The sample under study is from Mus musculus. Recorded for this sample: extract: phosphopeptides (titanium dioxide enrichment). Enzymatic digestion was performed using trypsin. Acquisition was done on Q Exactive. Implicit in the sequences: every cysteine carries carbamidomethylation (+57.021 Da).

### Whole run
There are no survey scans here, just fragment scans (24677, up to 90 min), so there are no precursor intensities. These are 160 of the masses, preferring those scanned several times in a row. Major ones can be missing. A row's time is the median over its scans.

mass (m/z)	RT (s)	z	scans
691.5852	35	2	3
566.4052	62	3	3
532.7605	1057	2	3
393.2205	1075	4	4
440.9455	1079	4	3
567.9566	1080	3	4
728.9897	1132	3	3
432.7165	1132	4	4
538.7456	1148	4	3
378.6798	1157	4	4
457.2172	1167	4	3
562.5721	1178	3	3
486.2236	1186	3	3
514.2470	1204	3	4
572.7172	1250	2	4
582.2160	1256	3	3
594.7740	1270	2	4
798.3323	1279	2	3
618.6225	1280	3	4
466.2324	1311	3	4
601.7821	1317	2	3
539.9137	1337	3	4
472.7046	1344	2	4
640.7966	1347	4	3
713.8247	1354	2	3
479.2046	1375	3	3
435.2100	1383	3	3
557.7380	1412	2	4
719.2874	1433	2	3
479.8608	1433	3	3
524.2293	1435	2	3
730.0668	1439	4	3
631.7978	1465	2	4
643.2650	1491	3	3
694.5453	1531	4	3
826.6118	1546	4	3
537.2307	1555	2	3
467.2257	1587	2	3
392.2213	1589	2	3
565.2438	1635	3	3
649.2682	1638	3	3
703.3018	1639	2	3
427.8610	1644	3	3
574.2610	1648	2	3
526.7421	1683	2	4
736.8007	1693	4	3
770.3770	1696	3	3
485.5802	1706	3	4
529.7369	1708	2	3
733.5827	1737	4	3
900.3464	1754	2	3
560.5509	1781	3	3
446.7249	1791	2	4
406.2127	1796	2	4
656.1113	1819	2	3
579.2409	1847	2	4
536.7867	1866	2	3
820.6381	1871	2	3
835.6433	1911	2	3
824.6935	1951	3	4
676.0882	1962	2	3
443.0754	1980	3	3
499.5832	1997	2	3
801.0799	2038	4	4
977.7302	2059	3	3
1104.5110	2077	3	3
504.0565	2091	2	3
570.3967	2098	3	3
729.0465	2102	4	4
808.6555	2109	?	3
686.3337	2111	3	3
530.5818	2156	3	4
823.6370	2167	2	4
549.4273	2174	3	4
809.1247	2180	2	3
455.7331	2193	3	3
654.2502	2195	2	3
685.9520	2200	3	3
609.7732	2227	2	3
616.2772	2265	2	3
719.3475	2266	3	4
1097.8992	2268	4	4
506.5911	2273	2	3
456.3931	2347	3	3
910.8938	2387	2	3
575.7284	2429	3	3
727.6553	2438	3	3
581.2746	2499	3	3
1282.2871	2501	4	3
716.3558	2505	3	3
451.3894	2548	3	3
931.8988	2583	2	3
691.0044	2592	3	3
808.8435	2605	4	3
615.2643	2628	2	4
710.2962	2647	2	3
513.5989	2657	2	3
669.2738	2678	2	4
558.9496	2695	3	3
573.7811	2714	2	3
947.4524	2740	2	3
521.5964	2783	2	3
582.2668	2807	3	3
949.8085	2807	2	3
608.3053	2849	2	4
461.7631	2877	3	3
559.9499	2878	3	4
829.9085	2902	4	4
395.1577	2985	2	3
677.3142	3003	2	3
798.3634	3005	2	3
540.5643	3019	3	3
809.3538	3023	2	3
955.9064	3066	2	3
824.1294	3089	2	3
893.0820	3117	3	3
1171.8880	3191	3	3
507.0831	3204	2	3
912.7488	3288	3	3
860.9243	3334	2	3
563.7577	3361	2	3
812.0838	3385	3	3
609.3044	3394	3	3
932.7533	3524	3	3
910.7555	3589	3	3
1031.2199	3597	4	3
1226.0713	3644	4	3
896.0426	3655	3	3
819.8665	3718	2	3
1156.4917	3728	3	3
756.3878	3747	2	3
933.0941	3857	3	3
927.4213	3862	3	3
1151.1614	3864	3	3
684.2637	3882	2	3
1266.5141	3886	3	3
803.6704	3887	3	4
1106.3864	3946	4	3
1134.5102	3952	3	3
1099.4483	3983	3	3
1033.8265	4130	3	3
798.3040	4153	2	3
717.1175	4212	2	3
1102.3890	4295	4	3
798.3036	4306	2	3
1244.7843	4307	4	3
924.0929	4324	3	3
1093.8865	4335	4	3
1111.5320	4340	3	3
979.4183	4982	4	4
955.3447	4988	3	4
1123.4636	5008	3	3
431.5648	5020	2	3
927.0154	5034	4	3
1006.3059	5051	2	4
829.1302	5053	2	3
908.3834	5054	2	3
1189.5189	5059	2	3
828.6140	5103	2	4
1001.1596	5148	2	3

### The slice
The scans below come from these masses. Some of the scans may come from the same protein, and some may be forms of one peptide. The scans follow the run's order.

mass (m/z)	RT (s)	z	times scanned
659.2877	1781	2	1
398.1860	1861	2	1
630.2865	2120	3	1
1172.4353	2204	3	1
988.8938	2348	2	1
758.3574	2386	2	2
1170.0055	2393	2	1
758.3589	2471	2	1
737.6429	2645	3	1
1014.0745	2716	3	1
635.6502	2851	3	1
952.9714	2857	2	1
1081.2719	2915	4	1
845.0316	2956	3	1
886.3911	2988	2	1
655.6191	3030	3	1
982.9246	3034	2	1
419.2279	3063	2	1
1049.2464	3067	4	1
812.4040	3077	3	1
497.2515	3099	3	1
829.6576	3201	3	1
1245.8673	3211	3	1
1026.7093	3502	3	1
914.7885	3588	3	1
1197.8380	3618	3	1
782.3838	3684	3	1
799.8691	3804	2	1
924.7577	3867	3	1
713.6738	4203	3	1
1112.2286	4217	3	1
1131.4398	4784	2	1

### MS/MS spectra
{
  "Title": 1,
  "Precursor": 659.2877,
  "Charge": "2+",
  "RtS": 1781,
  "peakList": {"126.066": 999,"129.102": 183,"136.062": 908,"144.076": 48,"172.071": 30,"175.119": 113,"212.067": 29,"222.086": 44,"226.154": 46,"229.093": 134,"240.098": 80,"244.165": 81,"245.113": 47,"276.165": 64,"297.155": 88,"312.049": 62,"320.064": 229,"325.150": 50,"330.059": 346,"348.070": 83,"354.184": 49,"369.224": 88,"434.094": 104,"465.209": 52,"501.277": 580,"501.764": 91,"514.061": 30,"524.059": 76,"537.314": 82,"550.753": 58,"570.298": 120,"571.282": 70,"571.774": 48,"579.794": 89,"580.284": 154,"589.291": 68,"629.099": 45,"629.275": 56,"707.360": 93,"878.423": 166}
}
Likeliest peptide: unknown

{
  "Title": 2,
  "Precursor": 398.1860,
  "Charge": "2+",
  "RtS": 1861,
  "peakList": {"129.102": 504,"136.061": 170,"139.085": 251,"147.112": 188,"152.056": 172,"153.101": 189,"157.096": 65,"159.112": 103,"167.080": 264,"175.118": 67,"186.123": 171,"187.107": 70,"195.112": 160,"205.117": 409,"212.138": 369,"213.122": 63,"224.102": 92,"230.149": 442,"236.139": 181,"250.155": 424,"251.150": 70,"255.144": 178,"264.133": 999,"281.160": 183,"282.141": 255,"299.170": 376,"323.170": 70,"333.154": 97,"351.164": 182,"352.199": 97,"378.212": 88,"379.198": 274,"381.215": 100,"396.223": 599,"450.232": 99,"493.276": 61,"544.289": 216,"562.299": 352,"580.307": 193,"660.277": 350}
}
Likeliest peptide: KTS[Phospho]PPSV
Posterior probability: 0.95
Identified fragments:
187.107,y2-H2O
205.117,y2
212.138,b2-H2O
213.122,b2-NH3
230.149,b2
299.170,b3-H3PO4
381.215,y4-H2O
396.223,b4-H3PO4
493.276,b5-H3PO4
580.307,b6-H3PO4
660.277,b6-H2O

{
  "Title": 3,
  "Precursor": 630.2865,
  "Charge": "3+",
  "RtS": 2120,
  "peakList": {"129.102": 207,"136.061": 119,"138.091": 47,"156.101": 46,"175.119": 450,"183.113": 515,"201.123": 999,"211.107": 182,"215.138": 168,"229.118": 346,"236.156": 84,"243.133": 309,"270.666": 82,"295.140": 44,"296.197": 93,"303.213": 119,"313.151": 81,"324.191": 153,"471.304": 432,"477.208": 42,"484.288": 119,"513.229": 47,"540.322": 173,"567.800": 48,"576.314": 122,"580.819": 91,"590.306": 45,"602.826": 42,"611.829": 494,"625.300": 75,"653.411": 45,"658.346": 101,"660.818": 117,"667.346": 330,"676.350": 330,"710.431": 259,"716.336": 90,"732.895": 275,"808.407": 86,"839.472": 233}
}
Likeliest peptide: EVIEAS[Phospho]DKEGLS[Phospho]PAKR
Posterior probability: 0.99
Identified fragments:
175.119,y1
201.123,a2
211.107,b2-H2O
215.138,int IE-CO
229.118,b2
236.156,y4++
243.133,int IE
270.666,y5-H3PO4++
303.213,y2
324.191,b3-H2O
471.304,y4
484.288,y9-H3PO4++
540.322,y5-H3PO4
625.300,y11-H3PO4++
653.411,y6-H3PO4
660.818,y12-H3PO4++
710.431,y7-H3PO4
808.407,y7
839.472,y8-H3PO4

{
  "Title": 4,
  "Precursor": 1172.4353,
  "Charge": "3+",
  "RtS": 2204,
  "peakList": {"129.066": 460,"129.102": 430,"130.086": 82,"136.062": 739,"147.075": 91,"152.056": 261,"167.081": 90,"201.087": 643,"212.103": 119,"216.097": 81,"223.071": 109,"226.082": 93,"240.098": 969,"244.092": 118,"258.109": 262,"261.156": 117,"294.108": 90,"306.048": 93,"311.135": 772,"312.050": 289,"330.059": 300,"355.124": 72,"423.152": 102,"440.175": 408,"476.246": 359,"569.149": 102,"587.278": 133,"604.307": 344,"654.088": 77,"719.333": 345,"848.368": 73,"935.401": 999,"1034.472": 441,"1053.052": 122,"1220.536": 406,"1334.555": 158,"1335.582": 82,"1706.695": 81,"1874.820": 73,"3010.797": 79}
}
Likeliest peptide: EQAEMDDADNS[Phospho]EKS[Phospho]VNEENGEVSEDQSQNK
Posterior probability: 0.90
Identified fragments:
129.102,y1-H2O
130.086,y1-NH3
201.087,int AE
216.097,int QS
226.082,int NE-H2O
240.098,b2-H2O
244.092,int NE
258.109,b2
261.156,y2
311.135,b3-H2O
440.175,b4-H2O
476.246,y4
587.278,y5-NH3
604.307,y5
719.333,y6
848.368,y7
935.401,y8
1034.472,y9
1220.536,y11
1706.695,y15
1874.820,y17-H3PO4

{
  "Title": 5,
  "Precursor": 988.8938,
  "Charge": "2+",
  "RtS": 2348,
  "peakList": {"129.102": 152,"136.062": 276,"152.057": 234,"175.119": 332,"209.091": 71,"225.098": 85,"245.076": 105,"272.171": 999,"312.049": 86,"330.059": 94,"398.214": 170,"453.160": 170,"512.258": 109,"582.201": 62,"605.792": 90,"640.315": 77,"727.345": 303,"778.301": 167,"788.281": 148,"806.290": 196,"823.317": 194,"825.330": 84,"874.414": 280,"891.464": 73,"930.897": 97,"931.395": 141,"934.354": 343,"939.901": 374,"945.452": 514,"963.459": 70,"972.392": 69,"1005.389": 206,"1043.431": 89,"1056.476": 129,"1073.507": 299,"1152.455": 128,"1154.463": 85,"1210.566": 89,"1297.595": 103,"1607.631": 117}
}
Likeliest peptide: [Gln->pyro-Glu]-QPEDESHQAFSQNGS[Phospho]PR
Posterior probability: 0.99
Identified fragments:
175.119,y1
209.091,b2
225.098,int SH
245.076,int ED
272.171,y2
398.214,y4-H3PO4
453.160,b4
512.258,y5-H3PO4
582.201,b5
605.792,y11-H3PO4++
640.315,y6-H3PO4
727.345,y7-H3PO4
778.301,a7
788.281,b7-H2O
806.290,b7
825.330,y7
874.414,y8-H3PO4
934.354,b8
939.901,p-H3PO4++
945.452,y9-H3PO4
972.392,y8
1005.389,b9
1043.431,y9
1073.507,y10-H3PO4
1152.455,b10
1154.463,y10-NH3
1210.566,y11-H3PO4
1297.595,y12-H3PO4
1607.631,b15-H3PO4

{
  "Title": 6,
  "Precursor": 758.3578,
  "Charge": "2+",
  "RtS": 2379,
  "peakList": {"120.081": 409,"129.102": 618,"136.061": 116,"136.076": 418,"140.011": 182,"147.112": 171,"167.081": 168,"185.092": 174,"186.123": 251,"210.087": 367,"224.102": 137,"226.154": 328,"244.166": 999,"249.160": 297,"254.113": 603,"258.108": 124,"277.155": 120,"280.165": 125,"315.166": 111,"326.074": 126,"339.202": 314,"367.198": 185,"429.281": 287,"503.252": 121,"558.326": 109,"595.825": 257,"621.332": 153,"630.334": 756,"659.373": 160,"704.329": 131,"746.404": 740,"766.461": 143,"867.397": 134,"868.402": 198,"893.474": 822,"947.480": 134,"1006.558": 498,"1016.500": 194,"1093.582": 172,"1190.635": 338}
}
Likeliest peptide: ASS[Phospho]PSLFSTEGKPK
Posterior probability: 0.95
Identified fragments:
120.081,imm(F)
129.102,y1-H2O
147.112,y1
167.081,int PS-H2O
185.092,int PS
186.123,int GK
226.154,y2-H2O
244.166,y2
315.166,int EGK
326.074,b3
429.281,y4
558.326,y5
595.825,y11++
630.334,y12-H3PO4++
659.373,y6
746.404,y7
893.474,y8
1006.558,y9
1093.582,y10
1190.635,y11

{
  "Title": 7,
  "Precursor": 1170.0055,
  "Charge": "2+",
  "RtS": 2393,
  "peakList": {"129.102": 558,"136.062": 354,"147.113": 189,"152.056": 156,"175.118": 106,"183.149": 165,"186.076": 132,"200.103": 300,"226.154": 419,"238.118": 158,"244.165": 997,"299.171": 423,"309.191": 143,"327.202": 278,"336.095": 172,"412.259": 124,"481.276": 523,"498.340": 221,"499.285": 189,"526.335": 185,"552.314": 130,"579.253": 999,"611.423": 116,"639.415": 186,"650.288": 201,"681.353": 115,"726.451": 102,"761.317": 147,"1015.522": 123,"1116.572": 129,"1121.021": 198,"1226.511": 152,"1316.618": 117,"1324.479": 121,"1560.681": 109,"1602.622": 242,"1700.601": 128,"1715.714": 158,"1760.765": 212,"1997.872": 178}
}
Likeliest peptide: KVAQVLSCEGEDEDEAPGT[Phospho]PK
Posterior probability: 0.99
Identified fragments:
129.102,y1-H2O
147.113,y1
200.103,int AQ
226.154,y2-H2O
244.165,y2
299.171,int VAQ
327.202,y3-H3PO4
336.095,int PGT[Phospho]
481.276,y5-H3PO4
498.340,a5
526.335,b5
552.314,y6-H3PO4
579.253,y5
611.423,a6
639.415,b6
650.288,y6
681.353,y7-H3PO4
726.451,b7
761.317,y7-H2O
1015.522,b9
1121.021,p-H3PO4++
1226.511,y12-H3PO4
1316.618,b12
1324.479,y12
1560.681,b14
1602.622,y15-H3PO4
1700.601,y15
1715.714,y16-H3PO4
1760.765,b16
1997.872,b19-H3PO4

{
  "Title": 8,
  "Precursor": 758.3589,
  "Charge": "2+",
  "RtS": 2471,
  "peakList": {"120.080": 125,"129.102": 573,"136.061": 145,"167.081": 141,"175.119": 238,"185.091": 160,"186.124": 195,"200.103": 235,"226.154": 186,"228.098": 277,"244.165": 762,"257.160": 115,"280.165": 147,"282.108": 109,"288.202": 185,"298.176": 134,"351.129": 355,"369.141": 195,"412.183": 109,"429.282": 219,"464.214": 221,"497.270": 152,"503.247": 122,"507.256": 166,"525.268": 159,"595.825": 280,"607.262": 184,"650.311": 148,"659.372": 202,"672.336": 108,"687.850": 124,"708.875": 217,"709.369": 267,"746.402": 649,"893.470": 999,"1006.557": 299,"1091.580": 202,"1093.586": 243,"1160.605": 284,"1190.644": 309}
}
Same precursor as scan 6, but 2 min later. Recurring here: that scan's y4, y6, y7, y8, y9, y10, y11 and y11++.
Likeliest peptide: ASS[Phospho]PSLFSTEGKPK
Posterior probability: 0.65
Other possibilities: AS[Phospho]SPSLFSTEGKPK - 0.35
Identified fragments (best match):
120.080,imm(F)
129.102,y1-H2O
167.081,int PS-H2O
185.091,int PS
186.124,int GK
226.154,y2-H2O
228.098,b3-H3PO4
244.165,y2
280.165,int PSL-H2O
298.176,int PSL
412.183,b5-H3PO4
429.282,y4
525.268,b6-H3PO4
595.825,y11++
659.372,y6
672.336,b7-H3PO4
709.369,p-H3PO4++
746.402,y7
893.470,y8
1006.557,y9
1093.586,y10
1190.644,y11

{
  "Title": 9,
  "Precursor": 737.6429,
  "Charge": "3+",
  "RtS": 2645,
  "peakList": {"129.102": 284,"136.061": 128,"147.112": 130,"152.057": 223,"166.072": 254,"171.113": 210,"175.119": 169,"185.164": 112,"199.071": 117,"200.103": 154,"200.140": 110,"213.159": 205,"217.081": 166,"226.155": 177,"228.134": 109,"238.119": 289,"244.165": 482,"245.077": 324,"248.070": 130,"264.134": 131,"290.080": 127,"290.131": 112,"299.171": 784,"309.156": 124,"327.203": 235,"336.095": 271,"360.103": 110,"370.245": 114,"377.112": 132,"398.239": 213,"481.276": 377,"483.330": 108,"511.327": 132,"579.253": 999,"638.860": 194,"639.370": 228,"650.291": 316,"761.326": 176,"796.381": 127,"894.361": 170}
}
Against scan 7, this peptide measures about 128.09 Da lighter. Recurring here: that scan's y1, y2, y5 and y6. Shifted by that mass: that scan's b5 to 398.239 (b4 here), b6 to 511.327 (b5 here).
Likeliest peptide: VAQVLSCEGEDEDEAPGT[Phospho]PK
Posterior probability: 0.99
Identified fragments:
129.102,y1-H2O
147.112,y1
171.113,b2
185.164,int VL-CO
200.103,int AQ
200.140,int QV-CO
213.159,int VL
217.081,int ED-CO
226.155,y2-H2O
228.134,int QV
244.165,y2
245.077,int ED
248.070,int SC
290.080,int CE
290.131,y5++
299.171,b3
327.203,y3-H3PO4
336.095,int PGT[Phospho]
360.103,int DED
370.245,a4
377.112,int SCE
398.239,b4
481.276,y5-H3PO4
483.330,a5
511.327,b5
579.253,y5
650.291,y6
761.326,y7-H2O
796.381,y8-H3PO4
894.361,y8

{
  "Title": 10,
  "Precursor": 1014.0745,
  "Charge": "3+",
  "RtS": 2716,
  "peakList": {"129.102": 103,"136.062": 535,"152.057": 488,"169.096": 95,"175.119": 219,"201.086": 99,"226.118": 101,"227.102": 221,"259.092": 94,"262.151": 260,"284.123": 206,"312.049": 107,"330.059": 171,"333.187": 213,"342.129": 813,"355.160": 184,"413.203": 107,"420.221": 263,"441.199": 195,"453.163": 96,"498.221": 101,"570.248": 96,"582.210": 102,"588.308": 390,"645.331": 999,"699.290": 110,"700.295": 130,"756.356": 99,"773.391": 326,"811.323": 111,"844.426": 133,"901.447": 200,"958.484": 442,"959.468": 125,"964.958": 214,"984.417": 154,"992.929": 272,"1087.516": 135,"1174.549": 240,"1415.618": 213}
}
Likeliest peptide: EEPEDVGMAPGEASQGS[Phospho]DSEGGAQGPASASR
Posterior probability: 0.80
Other possibilities: EEPEDVGMAPGEAS[Phospho]QGSDSEGGAQGPASASR - 0.10
Identified fragments (best match):
169.096,int AP
175.119,y1
201.086,int EA
226.118,int APG
227.102,int EP
259.092,b2
262.151,y2
284.123,int PGE
333.187,y3
342.129,int PED
355.160,int APGE
420.221,y4
441.199,int PEDV
498.221,int PEDVG
570.248,int PGEASQ
582.210,b5-H2O
588.308,y6
645.331,y7
699.290,b6
756.356,y8-NH3
773.391,y8
844.426,y9
901.447,y10
992.929,y22-H3PO4++
1087.516,y12
1174.549,y13
1415.618,y16-H3PO4

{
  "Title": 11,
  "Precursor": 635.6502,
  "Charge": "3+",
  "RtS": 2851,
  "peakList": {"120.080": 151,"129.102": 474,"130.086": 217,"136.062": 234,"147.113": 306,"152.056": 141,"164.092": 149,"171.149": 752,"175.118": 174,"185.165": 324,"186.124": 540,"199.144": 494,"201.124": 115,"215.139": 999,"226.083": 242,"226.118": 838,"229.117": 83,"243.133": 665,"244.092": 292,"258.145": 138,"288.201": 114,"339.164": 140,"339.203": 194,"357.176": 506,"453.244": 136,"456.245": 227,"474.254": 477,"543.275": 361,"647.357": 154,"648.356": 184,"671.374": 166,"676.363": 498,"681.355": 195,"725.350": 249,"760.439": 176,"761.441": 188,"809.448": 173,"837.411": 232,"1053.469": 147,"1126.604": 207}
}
Likeliest peptide: LENVPQLNLDKS[Phospho]PTEK
Posterior probability: 0.99
Identified fragments:
129.102,y1-H2O
130.086,y1-NH3
147.113,y1
215.139,a2
226.083,int EN-H2O
226.118,int PQ
229.117,y4-NH3++
243.133,b2
244.092,int EN
258.145,y2-H2O
339.164,b3-H2O
339.203,int PQL
357.176,b3
453.244,int PQLN
456.245,b4
474.254,y4
543.275,y5-H3PO4
671.374,y6-H3PO4
676.363,y12-H3PO4++
681.355,b6
725.350,y12++
1126.604,y10-H3PO4

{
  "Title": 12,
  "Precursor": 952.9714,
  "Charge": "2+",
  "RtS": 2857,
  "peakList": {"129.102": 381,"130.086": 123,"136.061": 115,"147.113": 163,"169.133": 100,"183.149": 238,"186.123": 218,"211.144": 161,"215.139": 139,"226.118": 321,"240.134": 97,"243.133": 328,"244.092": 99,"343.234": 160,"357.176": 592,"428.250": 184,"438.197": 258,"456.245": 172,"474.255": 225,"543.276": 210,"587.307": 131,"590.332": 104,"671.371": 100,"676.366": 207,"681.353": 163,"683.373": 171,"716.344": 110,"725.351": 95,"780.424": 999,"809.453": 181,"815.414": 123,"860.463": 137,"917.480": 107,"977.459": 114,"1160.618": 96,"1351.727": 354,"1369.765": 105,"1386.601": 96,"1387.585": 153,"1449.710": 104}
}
Same neutral mass as scan 11, at another charge and at about the same time. Recurring here: scan 11's b2, b3, b4, b6, y1, y4 and y12++.
Likeliest peptide: LENVPQLNLDKS[Phospho]PTEK
Posterior probability: 0.99
Identified fragments:
129.102,y1-H2O
130.086,y1-NH3
147.113,y1
215.139,a2
226.118,int PQ
243.133,b2
244.092,int EN
357.176,b3
428.250,a4
456.245,b4
474.255,y4
543.276,y5-H3PO4
671.371,y6-H3PO4
676.366,y12-H3PO4++
681.353,b6
716.344,b12++
725.351,y12++
1351.727,y12-H3PO4

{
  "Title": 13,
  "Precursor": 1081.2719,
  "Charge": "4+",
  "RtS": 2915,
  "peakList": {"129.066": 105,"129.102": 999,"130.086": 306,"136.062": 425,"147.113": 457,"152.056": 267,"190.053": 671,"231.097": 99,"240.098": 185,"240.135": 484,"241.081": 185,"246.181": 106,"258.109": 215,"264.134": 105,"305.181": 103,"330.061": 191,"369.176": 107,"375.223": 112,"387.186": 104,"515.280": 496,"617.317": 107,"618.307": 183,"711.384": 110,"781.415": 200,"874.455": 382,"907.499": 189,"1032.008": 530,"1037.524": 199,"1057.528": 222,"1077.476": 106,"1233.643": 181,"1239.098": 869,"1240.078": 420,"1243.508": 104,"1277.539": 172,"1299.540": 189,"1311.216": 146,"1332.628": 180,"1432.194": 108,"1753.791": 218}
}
Likeliest peptide: KEEKPEVQS[Phospho]PVKAEWPSETPVLCQQCGGRPGVTFTSAK
Posterior probability: 0.90
Identified fragments:
129.102,y1-H2O
130.086,y1-NH3
147.113,y1
231.097,int ET
240.135,b2-H2O
305.181,y3
369.176,b3-H2O
387.186,b3
515.280,b4
711.384,int PVKAEW
781.415,b14-H3PO4++
874.455,b15-H3PO4++
1032.008,y19++
1037.524,b9-H3PO4
1233.643,b11-H3PO4
1239.098,y23++
1753.791,y16

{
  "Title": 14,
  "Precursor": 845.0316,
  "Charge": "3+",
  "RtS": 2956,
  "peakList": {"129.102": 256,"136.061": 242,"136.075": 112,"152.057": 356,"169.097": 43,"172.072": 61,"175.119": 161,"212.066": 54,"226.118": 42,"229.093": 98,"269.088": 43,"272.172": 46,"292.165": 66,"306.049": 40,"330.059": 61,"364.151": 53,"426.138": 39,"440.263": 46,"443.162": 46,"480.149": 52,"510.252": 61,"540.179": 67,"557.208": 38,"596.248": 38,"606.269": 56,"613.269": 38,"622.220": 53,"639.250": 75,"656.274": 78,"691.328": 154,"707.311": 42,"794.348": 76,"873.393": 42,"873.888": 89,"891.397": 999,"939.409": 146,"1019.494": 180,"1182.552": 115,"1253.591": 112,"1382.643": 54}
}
Likeliest peptide: unidentified

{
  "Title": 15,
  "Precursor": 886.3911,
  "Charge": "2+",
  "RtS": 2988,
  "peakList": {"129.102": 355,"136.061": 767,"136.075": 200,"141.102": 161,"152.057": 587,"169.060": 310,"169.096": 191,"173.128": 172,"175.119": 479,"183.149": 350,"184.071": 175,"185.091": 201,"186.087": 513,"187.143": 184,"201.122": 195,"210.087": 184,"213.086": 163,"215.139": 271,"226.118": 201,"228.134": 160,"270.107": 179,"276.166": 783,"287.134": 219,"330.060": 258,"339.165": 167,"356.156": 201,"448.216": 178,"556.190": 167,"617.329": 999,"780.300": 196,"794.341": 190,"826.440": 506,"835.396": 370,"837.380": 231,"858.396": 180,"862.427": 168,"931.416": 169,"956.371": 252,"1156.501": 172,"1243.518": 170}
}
Likeliest peptide: LTGQESSLGDS[Phospho]PPFEK
Posterior probability: 0.90
Identified fragments:
129.102,y1-H2O
187.143,a2
215.139,b2
617.329,y5
858.396,y8-H3PO4
956.371,y8
1156.501,y10
1243.518,y11

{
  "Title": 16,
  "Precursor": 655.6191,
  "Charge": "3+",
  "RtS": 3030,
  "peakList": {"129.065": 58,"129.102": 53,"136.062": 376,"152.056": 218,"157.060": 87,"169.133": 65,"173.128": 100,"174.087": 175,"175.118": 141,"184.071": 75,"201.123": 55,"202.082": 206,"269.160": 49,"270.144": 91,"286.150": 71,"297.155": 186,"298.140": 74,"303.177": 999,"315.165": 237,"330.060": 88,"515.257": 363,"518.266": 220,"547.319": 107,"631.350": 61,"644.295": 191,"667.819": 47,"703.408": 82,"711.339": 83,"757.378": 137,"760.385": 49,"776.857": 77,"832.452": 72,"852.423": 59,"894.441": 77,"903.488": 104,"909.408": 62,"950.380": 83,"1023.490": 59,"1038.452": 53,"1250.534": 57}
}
Likeliest peptide: NSLMSLS[Phospho]EEHLEPDQR
Posterior probability: 0.95
Other possibilities: NSLMS[Phospho]LSEEHLEPDQR - 0.05
Identified fragments (best match):
173.128,int SL-CO
174.087,a2
175.118,y1
184.071,b2-H2O
201.123,int SL
202.082,b2
286.150,y2-NH3
297.155,b3-H2O
298.140,b3-NH3
303.177,y2
315.165,b3
515.257,y4
644.295,y5
667.819,y11-H3PO4++
711.339,y12-H3PO4++
757.378,y6
776.857,y13-H3PO4++
894.441,y7
1023.490,y8

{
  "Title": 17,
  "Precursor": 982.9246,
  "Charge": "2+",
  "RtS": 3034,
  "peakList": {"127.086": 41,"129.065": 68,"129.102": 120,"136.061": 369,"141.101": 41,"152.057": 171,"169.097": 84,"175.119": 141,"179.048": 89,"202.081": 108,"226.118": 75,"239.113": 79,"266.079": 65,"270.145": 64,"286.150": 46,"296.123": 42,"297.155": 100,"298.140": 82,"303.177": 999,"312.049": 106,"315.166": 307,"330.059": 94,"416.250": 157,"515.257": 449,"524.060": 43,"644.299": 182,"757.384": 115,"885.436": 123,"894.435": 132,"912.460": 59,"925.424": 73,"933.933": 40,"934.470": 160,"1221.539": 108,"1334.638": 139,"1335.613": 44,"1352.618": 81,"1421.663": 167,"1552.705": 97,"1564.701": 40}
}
The same neutral mass as scan 16, in a different charge state and at about the same time. Recurring here: that scan's b2, b3, y1, y2, y4, y5, y6 and y7.
Likeliest peptide: NSLMSLS[Phospho]EEHLEPDQR
Posterior probability: 0.98
Identified fragments:
175.119,y1
202.081,b2
286.150,y2-NH3
297.155,b3-H2O
298.140,b3-NH3
303.177,y2
315.166,b3
515.257,y4
644.299,y5
757.384,y6
894.435,y7
933.933,p-H3PO4++
1221.539,y10-H3PO4
1334.638,y11-H3PO4
1352.618,b12-H3PO4
1421.663,y12-H3PO4
1552.705,y13-H3PO4
1564.701,b14-H3PO4

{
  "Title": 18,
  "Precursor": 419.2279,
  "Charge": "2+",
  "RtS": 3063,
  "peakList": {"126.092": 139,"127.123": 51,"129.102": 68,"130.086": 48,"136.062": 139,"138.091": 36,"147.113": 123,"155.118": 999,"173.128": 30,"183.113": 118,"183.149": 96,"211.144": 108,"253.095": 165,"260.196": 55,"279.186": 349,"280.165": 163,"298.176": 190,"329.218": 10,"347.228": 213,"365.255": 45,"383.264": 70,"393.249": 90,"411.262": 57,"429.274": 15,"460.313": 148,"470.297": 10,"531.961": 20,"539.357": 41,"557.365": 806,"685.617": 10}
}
Likeliest peptide: S[Phospho]IPLSIK
Posterior probability: 0.99
Identified fragments:
129.102,y1-H2O
130.086,y1-NH3
147.113,y1
183.113,b2-H3PO4
183.149,int IP-CO
211.144,int IP
253.095,a2
260.196,y2
279.186,y5++
280.165,b3-H3PO4
298.176,int PLS
329.218,y3-H2O
347.228,y3
393.249,b4-H3PO4
411.262,int IPLS
460.313,y4
539.357,y5-H2O
557.365,y5

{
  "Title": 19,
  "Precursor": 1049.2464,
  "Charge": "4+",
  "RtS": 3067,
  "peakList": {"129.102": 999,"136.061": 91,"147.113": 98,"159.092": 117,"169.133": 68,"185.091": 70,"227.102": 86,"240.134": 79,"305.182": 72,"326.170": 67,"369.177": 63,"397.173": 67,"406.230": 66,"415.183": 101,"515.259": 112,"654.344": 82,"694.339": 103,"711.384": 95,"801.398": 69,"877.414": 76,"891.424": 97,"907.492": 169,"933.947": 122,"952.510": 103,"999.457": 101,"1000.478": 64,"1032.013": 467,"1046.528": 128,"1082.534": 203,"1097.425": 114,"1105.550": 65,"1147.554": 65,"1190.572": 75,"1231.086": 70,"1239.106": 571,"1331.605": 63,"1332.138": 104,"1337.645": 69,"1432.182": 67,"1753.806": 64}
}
Compared with scan 13, the neutral mass is about 128.10 Da lighter. Recurring here: scan 13's y1, y3, y16, y19++ and y23++.
Likeliest peptide: EEKPEVQS[Phospho]PVKAEWPSETPVLCQQCGGRPGVTFTSAK
Posterior probability: 0.90
Identified fragments:
129.102,y1-H2O
147.113,y1
159.092,imm(W)
185.091,b3-H2O++
227.102,int PE
305.182,y3
326.170,int PEV
369.177,b3-H2O
406.230,y4
415.183,int PSET
515.259,int KAEW
654.344,y6
694.339,b6-H2O
711.384,int PVKAEW
877.414,y16++
907.492,y9
933.947,y17++
1032.013,y19++
1082.534,y20++
1105.550,b10-H3PO4
1190.572,y22++
1239.106,y23++
1332.138,y24++
1337.645,y13
1432.182,y26++
1753.806,y16

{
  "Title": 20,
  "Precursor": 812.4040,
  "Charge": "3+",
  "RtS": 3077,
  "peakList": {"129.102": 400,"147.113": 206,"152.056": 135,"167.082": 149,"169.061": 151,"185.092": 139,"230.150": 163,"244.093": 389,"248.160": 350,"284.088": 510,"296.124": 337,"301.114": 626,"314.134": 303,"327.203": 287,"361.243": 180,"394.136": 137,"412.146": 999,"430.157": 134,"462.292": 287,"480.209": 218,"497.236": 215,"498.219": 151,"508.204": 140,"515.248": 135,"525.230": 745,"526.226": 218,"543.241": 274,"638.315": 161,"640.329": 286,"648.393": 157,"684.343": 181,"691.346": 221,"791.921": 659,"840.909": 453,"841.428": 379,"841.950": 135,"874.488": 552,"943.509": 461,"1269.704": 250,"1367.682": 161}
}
Likeliest peptide: EGDQLIVPSEPTKS[Phospho]PESVTLTK
Posterior probability: 0.98
Identified fragments:
129.102,y1-H2O
147.113,y1
167.082,int PS-H2O
169.061,b2-H2O
185.092,int PS
230.150,y2-H2O
244.093,int DQ
248.160,y2
284.088,b3-H2O
296.124,int PSE-H2O
301.114,int GDQ
314.134,int PSE
327.203,int PTK
361.243,y3
412.146,b4-H2O
430.157,b4
462.292,y4
515.248,a5
525.230,b5-H2O
543.241,b5
638.315,b6-H2O
640.329,int PSEPTK
648.393,y6
684.343,y12++
791.921,y15-H3PO4++
840.909,y15++
874.488,y8
943.509,y9-H3PO4
1269.704,y12-H3PO4
1367.682,y12

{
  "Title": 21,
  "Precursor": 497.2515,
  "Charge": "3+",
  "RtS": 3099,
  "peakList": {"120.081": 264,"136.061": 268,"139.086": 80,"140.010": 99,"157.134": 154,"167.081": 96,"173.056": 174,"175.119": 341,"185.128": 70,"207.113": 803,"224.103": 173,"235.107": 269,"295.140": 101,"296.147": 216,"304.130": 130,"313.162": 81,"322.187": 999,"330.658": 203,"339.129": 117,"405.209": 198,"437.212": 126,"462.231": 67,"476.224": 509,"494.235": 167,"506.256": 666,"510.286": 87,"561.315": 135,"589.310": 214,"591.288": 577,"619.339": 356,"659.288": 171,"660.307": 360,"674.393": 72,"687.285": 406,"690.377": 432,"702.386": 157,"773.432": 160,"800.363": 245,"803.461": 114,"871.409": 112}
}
Likeliest peptide: RSS[Phospho]YLLAITTER
Posterior probability: 0.60
Other possibilities: RS[Phospho]SYLLAITTER - 0.40
Identified fragments (best match):
157.134,int LA-CO
175.119,y1
185.128,int LA
313.162,b3-H3PO4
405.209,y3
476.224,b4-H3PO4
506.256,y4
589.310,b5-H3PO4
619.339,y5
659.288,a5
687.285,b5
690.377,y6
702.386,b6-H3PO4
773.432,b7-H3PO4
800.363,b6
803.461,y7
871.409,b7

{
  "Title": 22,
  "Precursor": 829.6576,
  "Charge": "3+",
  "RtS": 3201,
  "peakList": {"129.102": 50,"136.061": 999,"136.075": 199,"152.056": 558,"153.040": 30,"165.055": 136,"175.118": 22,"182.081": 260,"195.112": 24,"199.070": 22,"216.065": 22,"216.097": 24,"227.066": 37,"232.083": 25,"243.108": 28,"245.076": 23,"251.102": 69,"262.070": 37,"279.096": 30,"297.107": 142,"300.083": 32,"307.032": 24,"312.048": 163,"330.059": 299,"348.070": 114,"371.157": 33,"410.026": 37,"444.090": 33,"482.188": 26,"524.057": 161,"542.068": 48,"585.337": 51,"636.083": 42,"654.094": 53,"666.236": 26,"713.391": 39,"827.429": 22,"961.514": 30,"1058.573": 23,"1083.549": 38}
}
Likeliest peptide: KQSQIQNQQS[Phospho]SDLDS[Phospho]DVEDY
Posterior probability: 0.30
Other possibilities: KQSQIQNQQSS[Phospho]DLDS[Phospho]DVEDY - 0.30; KQSQIQNQQS[Phospho]S[Phospho]DLDSDVEDY - 0.25
Identified fragments (best match):
136.075,imm(Y)
182.081,y1
279.096,y2-H2O
297.107,y2
585.337,b5
713.391,b6
827.429,b7
1083.549,b9

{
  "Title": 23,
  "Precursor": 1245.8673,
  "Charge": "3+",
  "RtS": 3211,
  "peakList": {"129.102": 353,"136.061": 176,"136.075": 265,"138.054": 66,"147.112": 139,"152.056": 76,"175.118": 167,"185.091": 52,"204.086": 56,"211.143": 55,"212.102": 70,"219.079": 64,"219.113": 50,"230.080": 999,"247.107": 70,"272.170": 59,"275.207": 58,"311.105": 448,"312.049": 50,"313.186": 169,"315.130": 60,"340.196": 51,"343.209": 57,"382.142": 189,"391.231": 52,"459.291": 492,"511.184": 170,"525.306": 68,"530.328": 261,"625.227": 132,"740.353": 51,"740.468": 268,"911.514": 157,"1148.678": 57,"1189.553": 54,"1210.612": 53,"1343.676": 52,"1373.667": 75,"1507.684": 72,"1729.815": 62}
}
Likeliest peptide: YM[Oxidation]AENPTAGVVQEEEEDNLEYDS[Phospho]DGNPIAPSKK
Posterior probability: 0.90
Identified fragments:
129.102,y1-H2O
136.075,imm(Y)
147.112,y1
185.091,int PS
211.143,int PI
212.102,int NP
219.079,int M[Oxidation]A
247.107,b2-CH4SO
275.207,y2
311.105,b2
313.186,int PSK
315.130,int AEN
382.142,b3
459.291,y4
511.184,b4
530.328,y5
625.227,b5
740.468,y7
1210.612,y12-H3PO4
1373.667,y13-H3PO4

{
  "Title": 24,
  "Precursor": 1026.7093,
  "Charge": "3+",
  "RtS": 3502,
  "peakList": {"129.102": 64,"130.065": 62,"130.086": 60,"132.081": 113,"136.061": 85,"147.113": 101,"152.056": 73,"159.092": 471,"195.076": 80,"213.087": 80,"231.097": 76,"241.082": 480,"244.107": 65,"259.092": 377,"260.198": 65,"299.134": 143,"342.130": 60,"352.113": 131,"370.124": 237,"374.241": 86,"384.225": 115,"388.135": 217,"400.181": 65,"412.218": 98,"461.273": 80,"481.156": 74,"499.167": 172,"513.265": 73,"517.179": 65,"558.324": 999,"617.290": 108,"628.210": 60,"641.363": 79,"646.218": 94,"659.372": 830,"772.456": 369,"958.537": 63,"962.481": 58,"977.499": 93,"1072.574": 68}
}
Likeliest peptide: EEEEEEEECEDS[Phospho]DDDGGGWITPSNIK
Posterior probability: 0.99
Identified fragments:
129.102,y1-H2O
130.086,y1-NH3
147.113,y1
159.092,imm(W)
231.097,a2
241.082,b2-H2O
244.107,int GW
259.092,b2
260.198,y2
299.134,int PSN
370.124,b3-H2O
374.241,y3
388.135,b3
400.181,int TPSN
412.218,int PSNI
461.273,y4
499.167,b4-H2O
517.179,b4
558.324,y5
628.210,b5-H2O
641.363,y6-H2O
646.218,b5
659.372,y6
772.456,y7
958.537,y8
1072.574,y10

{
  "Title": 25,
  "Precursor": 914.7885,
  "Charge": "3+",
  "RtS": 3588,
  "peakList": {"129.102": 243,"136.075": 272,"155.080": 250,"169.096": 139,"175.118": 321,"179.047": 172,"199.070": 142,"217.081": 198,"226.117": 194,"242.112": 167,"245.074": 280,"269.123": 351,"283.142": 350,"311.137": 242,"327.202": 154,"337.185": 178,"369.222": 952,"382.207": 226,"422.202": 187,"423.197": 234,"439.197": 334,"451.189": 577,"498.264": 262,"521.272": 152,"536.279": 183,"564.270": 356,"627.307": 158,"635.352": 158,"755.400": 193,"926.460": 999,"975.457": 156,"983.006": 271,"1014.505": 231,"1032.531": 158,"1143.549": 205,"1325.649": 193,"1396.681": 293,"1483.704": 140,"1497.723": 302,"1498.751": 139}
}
Likeliest peptide: not identified

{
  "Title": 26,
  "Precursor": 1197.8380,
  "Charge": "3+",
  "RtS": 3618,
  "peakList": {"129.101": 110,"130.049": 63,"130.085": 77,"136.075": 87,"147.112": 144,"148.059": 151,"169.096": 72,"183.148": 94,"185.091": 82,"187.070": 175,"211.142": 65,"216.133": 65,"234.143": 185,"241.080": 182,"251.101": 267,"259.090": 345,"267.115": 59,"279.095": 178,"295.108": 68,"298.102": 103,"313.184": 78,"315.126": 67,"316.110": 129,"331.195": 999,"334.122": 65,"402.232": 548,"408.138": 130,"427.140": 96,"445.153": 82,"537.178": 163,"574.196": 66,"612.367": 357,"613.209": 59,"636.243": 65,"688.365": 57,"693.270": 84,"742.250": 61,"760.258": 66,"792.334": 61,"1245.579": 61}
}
Likeliest peptide: YMAENPTAGVVQEEEEDNLEYDS[Phospho]DGNPIAPSK
Posterior probability: 0.55
Identified fragments:
129.101,y1-H2O
130.085,y1-NH3
136.075,imm(Y)
147.112,y1
169.096,int AP
183.148,int PI-CO
185.091,int PS
211.142,int PI
216.133,y2-H2O
234.143,y2
241.080,int EE-H2O
251.101,int YD-CO
259.090,int EE
267.115,a2
279.095,int YD
295.108,b2
313.184,y3-H2O
315.126,int AEN
331.195,y3
402.232,y4
408.138,int EYD
612.367,y6

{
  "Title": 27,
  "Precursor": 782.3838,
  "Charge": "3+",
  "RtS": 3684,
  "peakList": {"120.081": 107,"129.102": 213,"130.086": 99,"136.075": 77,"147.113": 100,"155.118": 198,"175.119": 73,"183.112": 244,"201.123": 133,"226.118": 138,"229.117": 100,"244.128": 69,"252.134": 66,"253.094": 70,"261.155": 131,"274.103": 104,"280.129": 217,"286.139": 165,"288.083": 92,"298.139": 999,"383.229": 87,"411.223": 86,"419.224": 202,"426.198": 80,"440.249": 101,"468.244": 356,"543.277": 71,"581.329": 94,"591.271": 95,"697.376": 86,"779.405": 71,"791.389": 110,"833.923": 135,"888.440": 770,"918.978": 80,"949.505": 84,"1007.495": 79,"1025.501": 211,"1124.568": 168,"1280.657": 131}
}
Likeliest peptide: T[Phospho]VDLGLTGDLGVVHPSLGDSANK
Posterior probability: 0.99
Identified fragments:
129.102,y1-H2O
130.086,y1-NH3
147.113,y1
183.112,b2-H3PO4
201.123,int SL
229.117,int DL
244.128,y2-NH3
253.094,a2
261.155,y2
274.103,int TGD
286.139,int DLG
298.139,b3-H3PO4
411.223,b4-H3PO4
419.224,y4
468.244,b5-H3PO4
581.329,b6-H3PO4
591.271,y6
697.376,y14++
791.389,y8
833.923,y17++
888.440,y9
918.978,y19++
1025.501,y10
1124.568,y11
1280.657,y13

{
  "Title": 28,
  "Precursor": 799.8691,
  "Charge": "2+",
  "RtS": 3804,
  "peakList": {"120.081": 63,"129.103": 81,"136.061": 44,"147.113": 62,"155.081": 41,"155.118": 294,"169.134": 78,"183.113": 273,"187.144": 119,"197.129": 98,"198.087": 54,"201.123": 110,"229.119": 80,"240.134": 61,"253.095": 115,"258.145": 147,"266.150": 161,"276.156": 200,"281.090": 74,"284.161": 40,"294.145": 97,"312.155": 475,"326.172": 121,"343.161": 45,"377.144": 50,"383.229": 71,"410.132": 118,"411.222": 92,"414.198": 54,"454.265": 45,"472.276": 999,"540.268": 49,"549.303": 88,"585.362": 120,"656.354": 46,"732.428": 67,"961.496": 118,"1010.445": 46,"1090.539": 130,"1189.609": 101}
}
Likeliest peptide: S[Phospho]IEVENDFLPVEK
Posterior probability: 0.99
Identified fragments:
120.081,imm(F)
129.103,y1-H2O
147.113,y1
169.134,int PV-CO
183.113,b2-H3PO4
197.129,int PV
201.123,int EV-CO
229.119,int EV
253.095,a2
258.145,y2-H2O
276.156,y2
281.090,b2
312.155,b3-H3PO4
326.172,int PVE
343.161,int VEN
377.144,int NDF
410.132,b3
411.222,b4-H3PO4
454.265,y4-H2O
472.276,y4
540.268,b5-H3PO4
585.362,y5
732.428,y6
961.496,y8
1090.539,y9
1189.609,y10

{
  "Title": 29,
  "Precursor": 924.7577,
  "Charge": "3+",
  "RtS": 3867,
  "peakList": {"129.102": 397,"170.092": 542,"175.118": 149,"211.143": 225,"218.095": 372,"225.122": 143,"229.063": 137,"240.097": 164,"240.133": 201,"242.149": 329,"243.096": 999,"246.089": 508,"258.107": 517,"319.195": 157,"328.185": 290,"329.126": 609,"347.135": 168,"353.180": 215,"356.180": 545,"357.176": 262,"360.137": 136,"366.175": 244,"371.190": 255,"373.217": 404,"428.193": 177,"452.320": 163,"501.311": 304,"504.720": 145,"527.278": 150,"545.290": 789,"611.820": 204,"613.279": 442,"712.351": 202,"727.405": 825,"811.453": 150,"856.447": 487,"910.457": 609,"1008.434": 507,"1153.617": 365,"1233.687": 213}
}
Likeliest peptide: NMTVEQLLTGS[Phospho]PTS[Phospho]PTVEPEKPTR
Posterior probability: 0.75
Other possibilities: NMTVEQLLT[Phospho]GSPTS[Phospho]PTVEPEKPTR - 0.05; NMTVEQLLTGSPT[Phospho]S[Phospho]PTVEPEKPTR - 0.05
Identified fragments (best match):
175.118,y1
218.095,a2
229.063,b2-NH3
246.089,b2
329.126,b3-H2O
347.135,b3
353.180,int EQL-H2O
357.176,int VEQ
371.190,int EQL
373.217,y3
428.193,b4-H2O
501.311,y4
611.820,y11-H3PO4++
727.405,y6
856.447,y7
1153.617,y10

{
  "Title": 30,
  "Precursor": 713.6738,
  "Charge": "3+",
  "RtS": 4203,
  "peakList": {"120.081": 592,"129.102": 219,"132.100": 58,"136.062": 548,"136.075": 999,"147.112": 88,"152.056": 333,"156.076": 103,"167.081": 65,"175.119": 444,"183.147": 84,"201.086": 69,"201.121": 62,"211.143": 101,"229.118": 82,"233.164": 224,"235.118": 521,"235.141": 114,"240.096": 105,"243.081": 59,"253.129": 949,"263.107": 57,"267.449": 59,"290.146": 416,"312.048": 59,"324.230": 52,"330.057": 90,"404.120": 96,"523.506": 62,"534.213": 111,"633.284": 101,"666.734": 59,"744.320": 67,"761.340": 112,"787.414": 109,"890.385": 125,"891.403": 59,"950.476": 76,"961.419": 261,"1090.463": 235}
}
Likeliest peptide: QMGFPLIYVEAEQVEDDR
Posterior probability: 0.99
Identified fragments:
120.081,imm(F)
136.075,imm(Y)
175.119,y1
183.147,int PL-CO
201.086,int EA
211.143,int PL
229.118,int VE
243.081,b2-NH3
290.146,y2
324.230,int PLI
534.213,y4
633.284,y5
744.320,y6-NH3
761.340,y6
787.414,b7
890.385,y7
950.476,b8
961.419,y8
1090.463,y9

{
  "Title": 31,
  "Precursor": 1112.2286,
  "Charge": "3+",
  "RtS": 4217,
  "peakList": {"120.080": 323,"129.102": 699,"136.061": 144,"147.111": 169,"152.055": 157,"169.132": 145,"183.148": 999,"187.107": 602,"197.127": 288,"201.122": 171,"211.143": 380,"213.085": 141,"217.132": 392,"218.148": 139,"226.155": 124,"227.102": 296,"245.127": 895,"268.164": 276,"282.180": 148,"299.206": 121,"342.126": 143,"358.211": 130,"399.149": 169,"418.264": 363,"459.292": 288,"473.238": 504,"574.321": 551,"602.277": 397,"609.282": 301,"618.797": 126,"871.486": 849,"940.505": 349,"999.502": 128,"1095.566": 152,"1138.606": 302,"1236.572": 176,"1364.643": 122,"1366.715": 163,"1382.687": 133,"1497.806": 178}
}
Likeliest peptide: KVAPLATTEDSLASIPFIDEPTS[Phospho]PSIDLQAK
Posterior probability: 0.90
Identified fragments:
120.080,imm(F)
129.102,y1-H2O
147.111,y1
201.122,y2-NH3
211.143,b2-NH3
218.148,y2
268.164,int VAP
282.180,b3-NH3
299.206,b3
342.126,int DEP
358.211,int IPF
459.292,y4
473.238,int PFID
574.321,y5
602.277,int PFIDE
618.797,y11++
871.486,y8
940.505,y9-H3PO4
1095.566,b11-H2O
1138.606,y11-H3PO4
1236.572,y11
1366.715,b14-H2O
1382.687,y13-H3PO4
1497.806,b15

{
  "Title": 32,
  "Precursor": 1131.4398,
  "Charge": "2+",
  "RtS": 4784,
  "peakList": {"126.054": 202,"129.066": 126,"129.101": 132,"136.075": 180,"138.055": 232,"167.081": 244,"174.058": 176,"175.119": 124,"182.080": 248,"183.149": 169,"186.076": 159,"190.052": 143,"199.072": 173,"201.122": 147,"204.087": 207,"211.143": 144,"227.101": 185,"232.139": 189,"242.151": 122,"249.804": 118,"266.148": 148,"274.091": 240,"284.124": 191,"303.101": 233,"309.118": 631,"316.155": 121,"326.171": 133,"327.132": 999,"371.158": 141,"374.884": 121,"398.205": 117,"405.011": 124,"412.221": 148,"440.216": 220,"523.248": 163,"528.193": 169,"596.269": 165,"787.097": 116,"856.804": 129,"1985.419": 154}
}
Likeliest peptide: [Gln->pyro-Glu]-QSQIQNQQSSDLDS[Phospho]DVEDY
Posterior probability: 0.15
Other possibilities: [Gln->pyro-Glu]-QSQIQNQQS[Phospho]SDLDSDVEDY - 0.15; [Gln->pyro-Glu]-QSQIQNQQSS[Phospho]DLDSDVEDY - 0.15; [Gln->pyro-Glu]-QSQIQNQQSSDLDSDVEDY[Phospho] - 0.15
Identified fragments (best match):
136.075,imm(Y)
182.080,y1
199.072,b2
309.118,b3-H2O
327.132,b3
412.221,a4
440.216,b4

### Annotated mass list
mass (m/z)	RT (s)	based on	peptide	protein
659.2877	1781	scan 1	unassigned	-
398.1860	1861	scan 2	KTS[Phospho]PPSV	Npepps
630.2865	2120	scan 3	EVIEAS[Phospho]DKEGLS[Phospho]PAKR	Prp4k
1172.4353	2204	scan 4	EQAEMDDADNS[Phospho]EKS[Phospho]VNEENGEVSEDQSQNK	Prp4k
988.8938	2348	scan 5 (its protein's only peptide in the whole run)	[Gln->pyro-Glu]-QPEDESHQAFSQNGS[Phospho]PR	Magi3 (rests on one peptide)
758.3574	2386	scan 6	ASS[Phospho]PSLFSTEGKPK	Sh3kbp1
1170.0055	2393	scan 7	KVAQVLSCEGEDEDEAPGT[Phospho]PK	Lig1
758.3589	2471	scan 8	ASS[Phospho]PSLFSTEGKPK (site uncertain)	Sh3kbp1
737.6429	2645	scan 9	VAQVLSCEGEDEDEAPGT[Phospho]PK	Lig1
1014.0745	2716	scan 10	EEPEDVGMAPGEASQGS[Phospho]DSEGGAQGPASASR (site uncertain)	Ube2o
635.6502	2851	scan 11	LENVPQLNLDKS[Phospho]PTEK	Parg
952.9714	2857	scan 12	LENVPQLNLDKS[Phospho]PTEK	Parg
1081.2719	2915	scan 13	KEEKPEVQS[Phospho]PVKAEWPSETPVLCQQCGGRPGVTFTSAK	Ube2o
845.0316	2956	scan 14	unassigned	-
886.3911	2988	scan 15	LTGQESSLGDS[Phospho]PPFEK	Parg
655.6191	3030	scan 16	NSLMSLS[Phospho]EEHLEPDQR (site uncertain)	Akap13
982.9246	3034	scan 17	NSLMSLS[Phospho]EEHLEPDQR	Akap13
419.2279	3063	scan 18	S[Phospho]IPLSIK	Ube2o
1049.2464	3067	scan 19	EEKPEVQS[Phospho]PVKAEWPSETPVLCQQCGGRPGVTFTSAK	Ube2o
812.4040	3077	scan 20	EGDQLIVPSEPTKS[Phospho]PESVTLTK	Lig1
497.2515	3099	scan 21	RSS[Phospho]YLLAITTER (site uncertain)	Arhgap23
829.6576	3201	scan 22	KQSQIQNQQS[Phospho]SDLDS[Phospho]DVEDY (site uncertain)	Lig1
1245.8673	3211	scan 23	YM[Oxidation]AENPTAGVVQEEEEDNLEYDS[Phospho]DGNPIAPSKK	Ddx42
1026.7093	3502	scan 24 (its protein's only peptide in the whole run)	EEEEEEEECEDS[Phospho]DDDGGGWITPSNIK	Nob1 (rests on one peptide)
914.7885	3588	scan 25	unassigned	-
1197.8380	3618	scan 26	YMAENPTAGVVQEEEEDNLEYDS[Phospho]DGNPIAPSK (uncertain)	Ddx42, if the peptide is right
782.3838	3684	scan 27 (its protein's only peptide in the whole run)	T[Phospho]VDLGLTGDLGVVHPSLGDSANK	Acad9 (rests on one peptide)
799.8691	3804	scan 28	S[Phospho]IEVENDFLPVEK	Sh3kbp1
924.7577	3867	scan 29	NMTVEQLLTGS[Phospho]PTS[Phospho]PTVEPEKPTR (site uncertain)	Ube2o
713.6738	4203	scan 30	QMGFPLIYVEAEQVEDDR	Npepps
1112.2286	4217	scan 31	KVAPLATTEDSLASIPFIDEPTS[Phospho]PSIDLQAK	Arhgap23
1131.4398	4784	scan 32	[Gln->pyro-Glu]-QSQIQNQQSSDLDS[Phospho]DVEDY (only a guess)	Lig1, if the peptide is right

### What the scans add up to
- Scans 2 and 30: 2 peptides of Puromycin-sensitive aminopeptidase (Npepps, Q11011). These scans cover residues 501-518 and 914-920 of its 920 residues.
- Scans 3 and 4: 2 peptides of Serine/threonine-protein kinase PRP4 homolog (Prp4k, Q61136). These scans cover residues 11-40 and 83-98 of its 1007 residues.
- Scans 6, 8 and 28: 2 peptides of SH3 domain-containing kinase-binding protein 1 (Sh3kbp1, Q8R550). These scans cover residues 274-286 and 629-642 of its 709 residues.
- Scans 7, 9, 20 and 22: 4 peptides of DNA ligase 1 (Lig1, P37913). These scans cover residues 59-79, 175-196 and 897-916 of its 916 residues. Scan 32 may belong here too.
- Scans 10, 13, 18, 19 and 29: 5 peptides of (E3-independent) E2 ubiquitin-conjugating enzyme UBE2O (Ube2o, Q6ZPJ3). These scans cover residues 510-516, 823-846, 885-922 and 1180-1210 of its 1288 residues.
- Scans 11, 12 and 15: 2 peptides of Poly(ADP-ribose) glycohydrolase (Parg, O88622). These scans cover residues 124-139 and 276-291 of its 969 residues.
- Scans 21 and 31: 2 peptides of Rho GTPase-activating protein 23 (Arhgap23, Q69ZH9). These scans cover residues 528-558 and 605-616 of its 1483 residues.